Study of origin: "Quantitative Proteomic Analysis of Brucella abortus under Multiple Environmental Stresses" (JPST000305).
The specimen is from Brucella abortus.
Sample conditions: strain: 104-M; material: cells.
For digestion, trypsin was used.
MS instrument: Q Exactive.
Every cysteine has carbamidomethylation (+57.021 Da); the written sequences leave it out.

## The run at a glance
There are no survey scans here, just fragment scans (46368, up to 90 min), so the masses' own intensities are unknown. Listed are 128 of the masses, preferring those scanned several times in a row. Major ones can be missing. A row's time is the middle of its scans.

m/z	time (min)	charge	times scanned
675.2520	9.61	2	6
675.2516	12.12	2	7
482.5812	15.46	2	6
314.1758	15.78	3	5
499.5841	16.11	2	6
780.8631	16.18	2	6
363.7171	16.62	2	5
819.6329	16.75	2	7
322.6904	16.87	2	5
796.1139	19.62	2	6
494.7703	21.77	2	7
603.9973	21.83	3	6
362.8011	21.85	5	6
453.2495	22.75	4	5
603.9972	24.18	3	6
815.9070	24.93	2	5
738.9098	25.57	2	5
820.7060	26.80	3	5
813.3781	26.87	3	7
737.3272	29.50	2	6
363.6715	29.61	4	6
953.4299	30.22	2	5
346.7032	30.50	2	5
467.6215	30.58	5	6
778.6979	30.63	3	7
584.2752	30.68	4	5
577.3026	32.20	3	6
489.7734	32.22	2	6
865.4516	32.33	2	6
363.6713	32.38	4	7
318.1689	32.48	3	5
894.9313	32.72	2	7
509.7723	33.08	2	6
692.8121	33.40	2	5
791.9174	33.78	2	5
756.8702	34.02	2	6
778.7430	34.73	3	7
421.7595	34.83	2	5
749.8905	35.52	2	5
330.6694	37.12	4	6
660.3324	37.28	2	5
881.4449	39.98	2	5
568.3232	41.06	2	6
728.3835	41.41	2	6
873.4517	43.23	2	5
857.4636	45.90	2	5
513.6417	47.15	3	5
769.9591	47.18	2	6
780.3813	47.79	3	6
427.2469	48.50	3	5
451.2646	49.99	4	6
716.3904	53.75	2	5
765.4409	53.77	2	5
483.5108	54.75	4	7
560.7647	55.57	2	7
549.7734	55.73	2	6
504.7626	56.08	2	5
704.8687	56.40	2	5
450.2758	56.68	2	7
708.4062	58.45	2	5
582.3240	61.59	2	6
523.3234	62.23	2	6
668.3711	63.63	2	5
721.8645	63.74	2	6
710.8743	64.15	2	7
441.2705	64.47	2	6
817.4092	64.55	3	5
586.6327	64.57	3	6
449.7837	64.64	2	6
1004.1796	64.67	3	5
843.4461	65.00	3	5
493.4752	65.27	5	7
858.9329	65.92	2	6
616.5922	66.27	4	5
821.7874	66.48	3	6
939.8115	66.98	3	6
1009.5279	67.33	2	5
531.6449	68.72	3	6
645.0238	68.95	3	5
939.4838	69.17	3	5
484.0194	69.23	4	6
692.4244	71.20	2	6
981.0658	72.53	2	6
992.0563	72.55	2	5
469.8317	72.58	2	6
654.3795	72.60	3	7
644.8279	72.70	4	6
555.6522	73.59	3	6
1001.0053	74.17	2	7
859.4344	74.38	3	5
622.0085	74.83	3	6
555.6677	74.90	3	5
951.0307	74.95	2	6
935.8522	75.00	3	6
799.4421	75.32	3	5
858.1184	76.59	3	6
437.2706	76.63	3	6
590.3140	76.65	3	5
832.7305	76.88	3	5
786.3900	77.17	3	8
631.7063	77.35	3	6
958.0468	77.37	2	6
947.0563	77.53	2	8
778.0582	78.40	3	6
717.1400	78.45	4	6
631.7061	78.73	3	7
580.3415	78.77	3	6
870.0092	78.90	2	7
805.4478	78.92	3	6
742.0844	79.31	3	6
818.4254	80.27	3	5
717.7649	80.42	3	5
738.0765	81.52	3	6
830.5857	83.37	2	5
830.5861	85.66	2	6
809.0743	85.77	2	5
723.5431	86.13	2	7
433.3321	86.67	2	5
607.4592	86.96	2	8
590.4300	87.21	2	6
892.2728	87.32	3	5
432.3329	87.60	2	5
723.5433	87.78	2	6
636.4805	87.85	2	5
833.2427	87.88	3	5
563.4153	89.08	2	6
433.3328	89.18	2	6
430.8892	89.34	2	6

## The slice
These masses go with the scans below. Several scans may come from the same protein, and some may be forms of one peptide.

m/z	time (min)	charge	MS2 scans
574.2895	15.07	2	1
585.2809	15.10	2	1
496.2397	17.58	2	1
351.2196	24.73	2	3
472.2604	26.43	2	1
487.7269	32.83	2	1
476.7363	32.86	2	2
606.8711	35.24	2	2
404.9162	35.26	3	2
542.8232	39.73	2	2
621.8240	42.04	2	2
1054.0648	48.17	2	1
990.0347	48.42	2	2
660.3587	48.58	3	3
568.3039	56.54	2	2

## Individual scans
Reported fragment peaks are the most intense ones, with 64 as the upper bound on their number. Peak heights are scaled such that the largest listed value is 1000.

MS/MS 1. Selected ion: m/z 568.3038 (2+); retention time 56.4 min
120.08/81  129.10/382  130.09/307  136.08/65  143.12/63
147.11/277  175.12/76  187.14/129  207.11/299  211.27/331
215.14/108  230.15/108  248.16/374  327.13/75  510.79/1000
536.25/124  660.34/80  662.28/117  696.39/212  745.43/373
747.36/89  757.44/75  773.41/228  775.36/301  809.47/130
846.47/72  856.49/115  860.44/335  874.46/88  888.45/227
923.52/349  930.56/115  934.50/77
Fragment annotation:
147.11,y1 +K
248.16,y2 +T
696.39,y6
809.47,y7 +L
923.52,y8 +N
510.79,y9++ +P
327.13,b3 +DPN
662.28,b6 +LE(na)A
775.36,b7 +L
888.45,b8 +I
129.10,y1-H2O
130.09,y1-NH3
230.15,y2-H2O
747.36,a7
860.44,a8
187.14,internal-IT-CO
215.14,internal-IT
Peptide candidates:
  DPNLEALITK with a sodium ion in place of a proton (+21.982 Da); the site is not settled: strong

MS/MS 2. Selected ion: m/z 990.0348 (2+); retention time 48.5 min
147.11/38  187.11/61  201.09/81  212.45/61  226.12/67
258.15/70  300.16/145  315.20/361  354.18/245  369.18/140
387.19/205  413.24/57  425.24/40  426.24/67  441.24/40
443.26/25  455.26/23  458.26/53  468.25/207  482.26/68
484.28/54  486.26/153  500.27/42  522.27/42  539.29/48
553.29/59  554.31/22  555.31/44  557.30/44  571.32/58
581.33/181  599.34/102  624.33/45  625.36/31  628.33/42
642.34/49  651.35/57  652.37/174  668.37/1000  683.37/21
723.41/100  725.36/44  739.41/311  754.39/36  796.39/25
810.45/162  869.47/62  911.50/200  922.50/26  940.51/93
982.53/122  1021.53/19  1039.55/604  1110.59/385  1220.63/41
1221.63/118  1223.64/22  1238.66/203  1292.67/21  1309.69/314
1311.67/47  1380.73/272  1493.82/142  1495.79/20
Fragment annotation:
147.11,y1 +K
315.20,y3 +PA
443.26,y4 +Q
571.32,y5 +Q
668.37,y6 +P
739.41,y7 +A
810.45,y8 +A
911.50,y9 +T
982.53,y10 +A
1039.55,y11 +G
1110.59,y12 +A
1238.66,y13 +Q
1309.69,y14 +A
1380.73,y15 +A
1493.82,y16 +L
187.11,b2 +SV
258.15,b3 +A
387.19,b4 +E
486.26,b5 +V
599.34,b6 +L
869.47,b9 +AAQ
940.51,b10 +A
1311.67,b15
426.24,y4-NH3
651.35,y6-NH3
1021.53,y11-H2O
1220.63,y13-H2O
1221.63,y13-NH3
1292.67,y14-NH3
369.18,b4-H2O
468.25,b5-H2O
581.33,b6-H2O
652.37,b7-H2O
723.41,b8-H2O
922.50,b10-H2O
1223.64,b14-NH3
458.26,a5
201.09,internal-AE
226.12,internal-PQ
300.16,internal-VAE
354.18,internal-PQQ
413.24,internal-AEVL
522.27,internal-PQQPA
Peptide candidates:
  SVAEVLAAQAGATAAPQQPAK: very strong

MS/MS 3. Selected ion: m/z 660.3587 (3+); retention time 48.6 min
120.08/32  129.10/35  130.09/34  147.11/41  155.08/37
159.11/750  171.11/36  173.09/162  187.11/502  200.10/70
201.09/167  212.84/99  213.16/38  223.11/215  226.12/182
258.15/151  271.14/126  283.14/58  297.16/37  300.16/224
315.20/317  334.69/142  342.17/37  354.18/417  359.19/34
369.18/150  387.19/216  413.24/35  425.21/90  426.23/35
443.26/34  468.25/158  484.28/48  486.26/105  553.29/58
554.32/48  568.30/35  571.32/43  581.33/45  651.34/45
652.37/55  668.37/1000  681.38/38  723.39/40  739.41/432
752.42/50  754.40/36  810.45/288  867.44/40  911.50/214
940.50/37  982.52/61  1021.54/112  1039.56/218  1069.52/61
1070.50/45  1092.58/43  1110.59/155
Same neutral mass as scan 2, at another charge and at about the same time. Shared peaks include that scan's y4, y5, y6, y7, y8, y9, y11 and y12.
Fragment annotation:
147.11,y1 +K
315.20,y3 +PA
443.26,y4 +Q
571.32,y5 +Q
668.37,y6 +P
334.69,y6++
739.41,y7 +A
810.45,y8 +A
911.50,y9 +T
1039.56,y11 +GA
1110.59,y12 +A
187.11,b2 +SV
258.15,b3 +A
387.19,b4 +E
486.26,b5 +V
940.50,b10
129.10,y1-H2O
130.09,y1-NH3
426.23,y4-NH3
651.34,y6-NH3
1021.54,y11-H2O
1092.58,y12-H2O
369.18,b4-H2O
468.25,b5-H2O
581.33,b6-H2O
652.37,b7-H2O
159.11,a2
359.19,a4
155.08,internal-AT-H2O
171.11,internal-VA
173.09,internal-AT
200.10,internal-AQ
201.09,internal-AE
213.16,internal-VL
226.12,internal-PQ
271.14,internal-AAQ
297.16,internal-APQ
300.16,internal-VAE
354.18,internal-PQQ
413.24,internal-AEVL
Peptide candidates:
  SVAEVLAAQAGATAAPQQPAK: very strong

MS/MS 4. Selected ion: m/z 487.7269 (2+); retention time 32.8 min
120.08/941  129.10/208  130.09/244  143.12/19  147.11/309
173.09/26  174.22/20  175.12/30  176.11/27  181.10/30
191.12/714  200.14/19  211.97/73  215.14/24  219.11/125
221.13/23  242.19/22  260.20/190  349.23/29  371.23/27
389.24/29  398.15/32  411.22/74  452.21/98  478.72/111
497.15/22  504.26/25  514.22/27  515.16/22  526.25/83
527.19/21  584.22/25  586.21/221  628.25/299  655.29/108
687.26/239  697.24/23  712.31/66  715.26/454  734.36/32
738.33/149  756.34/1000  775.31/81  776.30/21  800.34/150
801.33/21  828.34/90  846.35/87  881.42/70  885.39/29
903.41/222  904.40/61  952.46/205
Fragment annotation:
147.11,y1 +K
260.20,y2 +L
389.24,y3 +E
526.25,y4 +D(na)
655.29,y5 +E
756.34,y6 +T
903.41,y7 +F
452.21,y7++
219.11,b2 +AF
586.21,b5 +TED(na)
715.26,b6 +E
828.34,b7 +L
129.10,y1-H2O
130.09,y1-NH3
242.19,y2-H2O
371.23,y3-H2O
738.33,y6-H2O
885.39,y7-H2O
697.24,b6-H2O
191.12,a2
687.26,a6
800.34,a7
478.72,prec-H2O++
497.15,internal-TED(na)E
120.08,imm(F)
Peptide candidates:
  AFTEDELK + a sodium ion in place of a proton (+21.982 Da) (site open): strong

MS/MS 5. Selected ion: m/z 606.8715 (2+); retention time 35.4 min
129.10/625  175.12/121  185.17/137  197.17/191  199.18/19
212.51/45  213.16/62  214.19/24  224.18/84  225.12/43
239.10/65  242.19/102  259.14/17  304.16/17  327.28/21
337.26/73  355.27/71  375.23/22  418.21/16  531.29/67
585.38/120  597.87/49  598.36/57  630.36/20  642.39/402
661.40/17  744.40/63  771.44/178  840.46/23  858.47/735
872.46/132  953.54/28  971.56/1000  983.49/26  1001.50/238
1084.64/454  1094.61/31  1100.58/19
Fragment annotation:
175.12,y1 +R
375.23,y3 +VT
585.38,y5 +PI
642.39,y6 +G
771.44,y7 +E
858.47,y8 +S
971.56,y9 +L
1084.64,y10 +L
242.19,b2 +KL
355.27,b3 +L
259.14,y2-NH3
840.46,y8-H2O
953.54,y9-H2O
224.18,b2-H2O
337.26,b3-H2O
214.19,a2
327.28,a3
597.87,prec-H2O++
598.36,prec-NH3++
Peptide candidates:
  KLLSEGPIVTR: very strong
Probably co-isolated: LVEGANVINER, 2+, precursor 607.33. Ions: b2 213.16, y2 304.16, y3 418.21, y4 531.29, y5 630.36, y6 744.40, y8 872.46, y9 1001.50, y10 1100.58

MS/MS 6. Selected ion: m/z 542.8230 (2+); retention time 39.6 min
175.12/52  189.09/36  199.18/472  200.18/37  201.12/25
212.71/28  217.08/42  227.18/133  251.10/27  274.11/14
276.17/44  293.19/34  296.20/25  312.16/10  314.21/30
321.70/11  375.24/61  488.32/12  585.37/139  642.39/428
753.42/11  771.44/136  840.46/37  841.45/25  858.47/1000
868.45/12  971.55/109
Compared with scan 5, this peptide measures about 128.10 Da lighter. Shared peaks include scan 5's y1, y3, y5, y6, y7, y8 and y9. Shifted by that mass: that scan's b3 to 227.18 (b2 here).
Fragment annotation:
175.12,y1 +R
276.17,y2 +T
375.24,y3 +V
488.32,y4 +I
585.37,y5 +P
293.19,y5++
642.39,y6 +G
321.70,y6++
771.44,y7 +E
858.47,y8 +S
971.55,y9 +L
227.18,b2 +LL
314.21,b3 +S
753.42,y7-H2O
840.46,y8-H2O
841.45,y8-NH3
296.20,b3-H2O
199.18,a2
189.09,internal-SE-CO
201.12,internal-LS
217.08,internal-SE
274.11,internal-SEG
200.18,a2 iso1
Peptide candidates:
  LLSEGPIVTR: very strong

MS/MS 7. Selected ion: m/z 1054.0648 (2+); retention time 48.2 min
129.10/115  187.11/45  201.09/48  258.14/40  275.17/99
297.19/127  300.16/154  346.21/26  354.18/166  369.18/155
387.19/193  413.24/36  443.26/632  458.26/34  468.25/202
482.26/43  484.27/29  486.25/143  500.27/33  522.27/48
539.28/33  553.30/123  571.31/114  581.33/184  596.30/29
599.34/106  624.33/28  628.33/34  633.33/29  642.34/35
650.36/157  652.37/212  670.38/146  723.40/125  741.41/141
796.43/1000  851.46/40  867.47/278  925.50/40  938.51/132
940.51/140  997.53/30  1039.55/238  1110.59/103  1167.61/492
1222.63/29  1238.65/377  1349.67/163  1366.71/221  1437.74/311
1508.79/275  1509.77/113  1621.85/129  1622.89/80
Compared with scan 2, this peptide measures about 128.06 Da heavier. The peaks in common include scan 2's b2, b3, b4, b5, b6 and b10. Moved by the same mass: scan 2's b9 to 997.53 (b11 here), y1 to 275.17 (y2 here), y3 to 443.26 (y4 here), y4 to 571.31 (y5 here), y6 to 796.43 (y7 here).
Fragment annotation:
275.17,y2 +KQ
346.21,y3 +A
443.26,y4 +P
571.31,y5 +Q
796.43,y7 +PQ
867.47,y8 +A
938.51,y9 +A
1039.55,y10 +T
1110.59,y11 +A
1167.61,y12 +G
1238.65,y13 +A
1366.71,y14 +Q
1437.74,y15 +A
1508.79,y16 +A
1621.85,y17 +L
925.50,y19++ +EV
187.11,b2 +SV
258.14,b3 +A
387.19,b4 +E
486.25,b5 +V
599.34,b6 +L
670.38,b7 +A
741.41,b8 +A
940.51,b10 +QA
997.53,b11 +G
1349.67,y14-NH3
369.18,b4-H2O
468.25,b5-H2O
581.33,b6-H2O
652.37,b7-H2O
723.40,b8-H2O
851.46,b9-H2O
1222.63,b14-H2O
458.26,a5
201.09,internal-AE
297.19,internal-PAK
300.16,internal-VAE
354.18,internal-PQQ
413.24,internal-AEVL
522.27,internal-PQQPA
650.36,internal-PQQPAK
Peptide candidates:
  SVAEVLAAQAGATAAPQQPAKQ: very strong

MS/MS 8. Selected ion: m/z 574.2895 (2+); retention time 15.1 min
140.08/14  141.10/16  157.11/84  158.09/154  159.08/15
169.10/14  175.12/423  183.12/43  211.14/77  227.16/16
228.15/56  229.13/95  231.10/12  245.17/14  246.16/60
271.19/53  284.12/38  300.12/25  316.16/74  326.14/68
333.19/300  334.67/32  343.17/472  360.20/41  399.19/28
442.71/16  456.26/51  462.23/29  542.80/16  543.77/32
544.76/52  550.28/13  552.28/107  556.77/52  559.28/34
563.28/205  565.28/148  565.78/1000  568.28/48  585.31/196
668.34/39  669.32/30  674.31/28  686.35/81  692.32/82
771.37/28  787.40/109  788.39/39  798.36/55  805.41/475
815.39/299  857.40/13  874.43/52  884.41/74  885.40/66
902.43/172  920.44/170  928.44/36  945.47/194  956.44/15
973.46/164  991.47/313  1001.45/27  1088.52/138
Fragment annotation:
175.12,y1 +R
246.16,y2 +A
333.19,y3 +S
462.23,y4 +E
563.28,y5 +T
692.32,y6 +E
805.41,y7 +L
920.44,y8 +D
991.47,y9 +A
228.15,b2 +RA
343.17,b3 +D
456.26,b4 +L
585.31,b5 +E
686.35,b6 +T
815.39,b7 +E
902.43,b8 +S
973.46,b9 +A
157.11,y1-H2O
158.09,y1-NH3
229.13,y2-NH3
316.16,y3-NH3
674.31,y6-H2O
787.40,y7-H2O
326.14,b3-NH3
568.28,b5-NH3
668.34,b6-H2O
669.32,b6-NH3
334.67,b6-H2O++
798.36,b7-NH3
399.19,b7-H2O++
884.41,b8-H2O
885.40,b8-NH3
442.71,b8-H2O++
956.44,b9-NH3
874.43,a8
945.47,a9
565.28,prec-H2O++
565.78,prec-NH3++
159.08,internal-SA
231.10,internal-ET
Peptide candidates:
  RADLETESAR: very strong

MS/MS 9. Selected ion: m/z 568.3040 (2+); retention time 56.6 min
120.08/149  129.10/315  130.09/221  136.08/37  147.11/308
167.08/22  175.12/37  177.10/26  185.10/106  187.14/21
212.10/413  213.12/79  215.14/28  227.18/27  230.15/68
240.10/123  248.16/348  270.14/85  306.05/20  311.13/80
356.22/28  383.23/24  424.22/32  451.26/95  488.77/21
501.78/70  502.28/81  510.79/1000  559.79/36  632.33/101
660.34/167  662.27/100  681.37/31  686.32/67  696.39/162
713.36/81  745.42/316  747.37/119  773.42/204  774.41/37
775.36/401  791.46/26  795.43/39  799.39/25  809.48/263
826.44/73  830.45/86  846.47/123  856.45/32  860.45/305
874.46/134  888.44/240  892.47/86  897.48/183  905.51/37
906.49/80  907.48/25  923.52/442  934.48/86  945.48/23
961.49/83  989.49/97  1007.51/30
The same precursor as scan 1 and at about the same time. Shared peaks include scan 1's b7, b8, y1, y2, y6, y7, y8 and y9++.
Fragment annotation:
147.11,y1 +K
248.16,y2 +T
696.39,y6
809.48,y7 +L
923.52,y8 +N
510.79,y9++ +P
662.27,b6
775.36,b7 +L
888.44,b8 +I
989.49,b9 +T
129.10,y1-H2O
130.09,y1-NH3
230.15,y2-H2O
905.51,y8-H2O
906.49,y8-NH3
501.78,y9-H2O++
502.28,y9-NH3++
747.37,a7
860.45,a8
961.49,a9
559.79,prec-NH3++
187.14,internal-IT-CO
212.10,internal-PN
215.14,internal-IT
227.18,internal-LI
660.34,internal-PNLE(na)AL
Peptide candidates:
  DPNLEALITK and a sodium ion in place of a proton (+21.982 Da), position not fixed by the fragments: strong

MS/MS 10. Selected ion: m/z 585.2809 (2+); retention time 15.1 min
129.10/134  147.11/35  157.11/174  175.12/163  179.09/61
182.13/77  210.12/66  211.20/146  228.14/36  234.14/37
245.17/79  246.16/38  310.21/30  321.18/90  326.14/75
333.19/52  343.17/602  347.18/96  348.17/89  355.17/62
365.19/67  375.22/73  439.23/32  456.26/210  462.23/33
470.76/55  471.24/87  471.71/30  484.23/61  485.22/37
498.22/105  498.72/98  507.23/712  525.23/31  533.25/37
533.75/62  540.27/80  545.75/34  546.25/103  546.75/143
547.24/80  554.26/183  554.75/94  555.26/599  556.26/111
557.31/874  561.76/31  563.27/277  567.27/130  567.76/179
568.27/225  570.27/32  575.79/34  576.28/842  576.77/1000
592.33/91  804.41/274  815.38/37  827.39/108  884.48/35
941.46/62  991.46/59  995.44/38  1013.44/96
Against scan 8, the neutral mass is about 21.98 Da heavier. Shared peaks include that scan's b2, b3, b4, y1, y2, y3, y4 and y5. Shifted by that mass: that scan's b9 to 995.44, y7 to 827.39, y9 to 1013.44.
Fragment annotation:
175.12,y1 +R
246.16,y2 +A
333.19,y3 +S
462.23,y4 +E
563.27,y5 +T
827.39,y7 +LE(na)
471.71,y8++ +D
1013.44,y9 +A
507.23,y9++
228.14,b2 +RA
343.17,b3 +D
456.26,b4 +L
995.44,b9
498.22,b9++
157.11,y1-H2O
546.25,y5-NH3
498.72,y9-NH3++
326.14,b3-NH3
439.23,b4-NH3
576.28,prec-H2O++
576.77,prec-NH3++
Peptide candidates:
  RADLETESAR with a sodium ion in place of a proton (+21.982 Da); the site is not settled: strong

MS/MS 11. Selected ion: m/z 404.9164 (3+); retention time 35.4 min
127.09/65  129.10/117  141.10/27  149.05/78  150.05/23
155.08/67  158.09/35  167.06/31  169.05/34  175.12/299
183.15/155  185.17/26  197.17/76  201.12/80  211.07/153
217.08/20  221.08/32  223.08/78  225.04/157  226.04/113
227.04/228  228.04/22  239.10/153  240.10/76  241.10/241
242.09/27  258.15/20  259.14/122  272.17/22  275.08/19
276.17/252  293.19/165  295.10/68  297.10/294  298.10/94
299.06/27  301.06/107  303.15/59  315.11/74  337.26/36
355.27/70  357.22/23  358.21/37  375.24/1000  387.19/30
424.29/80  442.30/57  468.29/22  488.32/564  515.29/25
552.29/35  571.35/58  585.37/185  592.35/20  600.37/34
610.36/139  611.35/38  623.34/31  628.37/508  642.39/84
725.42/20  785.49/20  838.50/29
Same neutral mass as scan 5, at another charge and at about the same time. Shared peaks include that scan's b3, y1, y3, y5 and y6.
Fragment annotation:
175.12,y1 +R
276.17,y2 +T
375.24,y3 +V
488.32,y4 +I
585.37,y5 +P
293.19,y5++
642.39,y6 +G
355.27,b3 +KLL
442.30,b4 +S
571.35,b5 +E
628.37,b6 +G
725.42,b7 +P
838.50,b8 +I
158.09,y1-NH3
258.15,y2-H2O
259.14,y2-NH3
357.22,y3-H2O
358.21,y3-NH3
337.26,b3-H2O
424.29,b4-H2O
610.36,b6-H2O
600.37,a6
127.09,internal-GP-CO
155.08,internal-GP
201.12,internal-LS
217.08,internal-SE
387.19,internal-LSEG
Peptide candidates:
  KLLSEGPIVTR: very strong

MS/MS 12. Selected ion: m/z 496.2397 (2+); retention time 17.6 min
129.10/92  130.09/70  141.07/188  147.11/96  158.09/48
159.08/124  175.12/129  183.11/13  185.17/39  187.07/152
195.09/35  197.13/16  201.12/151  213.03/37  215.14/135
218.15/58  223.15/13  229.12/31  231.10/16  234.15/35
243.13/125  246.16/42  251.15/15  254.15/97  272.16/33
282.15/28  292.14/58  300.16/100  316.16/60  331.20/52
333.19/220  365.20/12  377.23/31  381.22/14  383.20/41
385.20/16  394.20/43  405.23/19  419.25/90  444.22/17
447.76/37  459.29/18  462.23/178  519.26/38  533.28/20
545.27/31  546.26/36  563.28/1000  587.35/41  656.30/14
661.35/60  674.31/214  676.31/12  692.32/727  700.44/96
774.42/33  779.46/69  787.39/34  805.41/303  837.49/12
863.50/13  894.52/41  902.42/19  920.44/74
Against scan 8, the neutral mass is about 156.10 Da lighter. The peaks in common include scan 8's y1, y2, y3, y4, y5, y6, y7 and y8. Shifted by that mass: that scan's b3 to 187.07 (b2 here), b4 to 300.16 (b3 here).
Fragment annotation:
175.12,y1 +R
246.16,y2 +A
333.19,y3 +S
462.23,y4 +E
563.28,y5 +T
282.15,y5++
692.32,y6 +E
805.41,y7 +L
920.44,y8 +D
187.07,b2 +AD
300.16,b3 +L
158.09,y1-NH3
316.16,y3-NH3
444.22,y4-H2O
545.27,y5-H2O
546.26,y5-NH3
674.31,y6-H2O
394.20,y7-H2O++
902.42,y8-H2O
159.08,a2
272.16,a3
201.12,internal-DL-CO
215.14,internal-LE-CO
229.12,internal-DL
231.10,internal-ET
243.13,internal-LE
Peptide candidates:
  ADLETESAR: very strong

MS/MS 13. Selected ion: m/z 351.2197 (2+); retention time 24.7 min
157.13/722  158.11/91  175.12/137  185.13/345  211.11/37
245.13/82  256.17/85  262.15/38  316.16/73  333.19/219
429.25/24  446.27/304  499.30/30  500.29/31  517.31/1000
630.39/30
Fragment annotation:
175.12,y1 +R
262.15,y2 +S
333.19,y3 +A
446.27,y4 +L
517.31,y5 +A
630.39,y6 +L
185.13,b2 +AL
256.17,b3 +A
245.13,y2-NH3
316.16,y3-NH3
429.25,y4-NH3
499.30,y5-H2O
157.13,a2
Peptide candidates:
  ALALASR: very strong

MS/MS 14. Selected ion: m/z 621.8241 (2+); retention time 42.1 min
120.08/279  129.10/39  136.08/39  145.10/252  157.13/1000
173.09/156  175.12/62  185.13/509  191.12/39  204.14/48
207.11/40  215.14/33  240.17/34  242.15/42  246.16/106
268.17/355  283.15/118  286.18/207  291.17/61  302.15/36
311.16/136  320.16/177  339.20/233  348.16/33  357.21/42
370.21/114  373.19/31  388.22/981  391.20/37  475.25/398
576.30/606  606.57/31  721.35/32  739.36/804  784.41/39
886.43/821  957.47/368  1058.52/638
Fragment annotation:
204.14,y2 +GK
291.17,y3 +S
388.22,y4 +P
475.25,y5 +S
576.30,y6 +T
739.36,y7 +Y
886.43,y8 +F
957.47,y9 +A
1058.52,y10 +T
185.13,b2 +AI
286.18,b3 +T
357.21,b4 +A
129.10,y1-H2O
370.21,y4-H2O
721.35,y7-H2O
268.17,b3-H2O
339.20,b4-H2O
157.13,a2
145.10,internal-TA-CO
173.09,internal-TA
215.14,internal-IT
302.15,internal-TAF-H2O
320.16,internal-TAF
120.08,imm(F)
136.08,imm(Y)
Peptide candidates:
  AITAFYTSPSGK: very strong

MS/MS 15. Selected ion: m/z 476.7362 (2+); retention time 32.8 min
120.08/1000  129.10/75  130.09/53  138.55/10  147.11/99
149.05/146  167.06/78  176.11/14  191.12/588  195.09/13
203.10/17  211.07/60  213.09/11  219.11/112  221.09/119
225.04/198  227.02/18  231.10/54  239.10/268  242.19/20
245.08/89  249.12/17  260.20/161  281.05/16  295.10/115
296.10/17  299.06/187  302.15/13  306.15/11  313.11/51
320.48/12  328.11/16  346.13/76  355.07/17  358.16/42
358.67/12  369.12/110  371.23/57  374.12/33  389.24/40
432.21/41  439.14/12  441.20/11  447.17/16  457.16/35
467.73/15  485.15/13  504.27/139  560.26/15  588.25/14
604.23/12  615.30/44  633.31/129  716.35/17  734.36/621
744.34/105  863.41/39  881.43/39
Against scan 4, this peptide measures about 21.98 Da lighter. Recurring here: that scan's b2, y1, y2 and y3. Moved by the same mass: scan 4's y4 to 504.27, y5 to 633.31, y6 to 734.36, y7 to 881.43.
Fragment annotation:
147.11,y1 +K
260.20,y2 +L
389.24,y3 +E
504.27,y4 +D
633.31,y5 +E
734.36,y6 +T
881.43,y7 +F
219.11,b2 +AF
129.10,y1-H2O
130.09,y1-NH3
242.19,y2-H2O
371.23,y3-H2O
615.30,y5-H2O
716.35,y6-H2O
358.67,y6-H2O++
863.41,y7-H2O
432.21,y7-H2O++
302.15,b3-H2O
191.12,a2
467.73,prec-H2O++
203.10,internal-TE-CO
213.09,internal-TE-H2O
231.10,internal-TE
245.08,internal-ED
249.12,internal-FT
328.11,internal-TED-H2O
346.13,internal-TED
358.16,internal-DEL
374.12,internal-EDE
120.08,imm(F)
Peptide candidates:
  AFTEDELK: very strong

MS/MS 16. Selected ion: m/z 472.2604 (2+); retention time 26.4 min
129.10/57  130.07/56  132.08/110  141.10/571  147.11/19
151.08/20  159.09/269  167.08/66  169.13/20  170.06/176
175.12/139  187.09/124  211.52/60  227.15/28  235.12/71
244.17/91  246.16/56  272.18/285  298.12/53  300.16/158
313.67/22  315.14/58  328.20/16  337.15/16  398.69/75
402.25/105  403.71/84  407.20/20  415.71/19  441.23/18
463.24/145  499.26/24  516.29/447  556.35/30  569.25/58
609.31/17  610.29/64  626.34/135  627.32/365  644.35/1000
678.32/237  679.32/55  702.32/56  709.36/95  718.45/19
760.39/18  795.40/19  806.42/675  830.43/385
Fragment annotation:
175.12,y1 +R
246.16,y2 +A
402.25,y4 +GV
516.29,y5 +N
644.35,y6 +Q
830.43,y7 +W
415.71,y7++
328.20,y3-NH3
499.26,y5-NH3
627.32,y6-NH3
407.20,y7-NH3++
272.18,a2
315.14,internal-WQ
159.09,imm(W)
Peptide candidates:
  IWQNGVAR: very strong

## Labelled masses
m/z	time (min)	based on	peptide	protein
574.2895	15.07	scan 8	RADLETESAR	DUF2059 domain-containing protein (Q57DB8)
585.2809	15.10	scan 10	RADLETESAR, carrying a sodium ion in place of a proton (+21.982 Da) at an undetermined site	DUF2059 domain-containing protein (Q57DB8)
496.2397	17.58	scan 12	ADLETESAR	DUF2059 domain-containing protein (Q57DB8)
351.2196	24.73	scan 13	ALALASR	DUF2059 domain-containing protein (Q57DB8)
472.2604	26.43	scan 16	IWQNGVAR	DUF2059 domain-containing protein (Q57DB8)
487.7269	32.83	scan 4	AFTEDELK with a sodium ion in place of a proton (+21.982 Da) (unlocalised)	DUF2059 domain-containing protein (Q57DB8)
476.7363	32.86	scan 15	AFTEDELK	DUF2059 domain-containing protein (Q57DB8)
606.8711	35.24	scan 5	KLLSEGPIVTR	DUF2059 domain-containing protein (Q57DB8)
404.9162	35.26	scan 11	KLLSEGPIVTR	DUF2059 domain-containing protein (Q57DB8)
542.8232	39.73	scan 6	LLSEGPIVTR	DUF2059 domain-containing protein (Q57DB8)
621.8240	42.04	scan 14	AITAFYTSPSGK	DUF2059 domain-containing protein (Q57DB8)
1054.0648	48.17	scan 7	SVAEVLAAQAGATAAPQQPAKQ	DUF2059 domain-containing protein (Q57DB8)
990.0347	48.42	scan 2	SVAEVLAAQAGATAAPQQPAK	DUF2059 domain-containing protein (Q57DB8)
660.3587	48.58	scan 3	SVAEVLAAQAGATAAPQQPAK	DUF2059 domain-containing protein (Q57DB8)
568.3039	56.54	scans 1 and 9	DPNLEALITK, carrying a sodium ion in place of a proton (+21.982 Da) at an undetermined site	DUF2059 domain-containing protein (Q57DB8)

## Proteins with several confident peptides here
- Scans 1, 2, 3, 4, 5, 6, 7, 8, 9, 10, 11, 12, 13, 14, 15 and 16: 11 peptides of DUF2059 domain-containing protein (BruAb1_1016, Q57DB8). These scans cover residues 71-80, 86-102, 107-137, 145-152 and 157-178 of its 178 residues.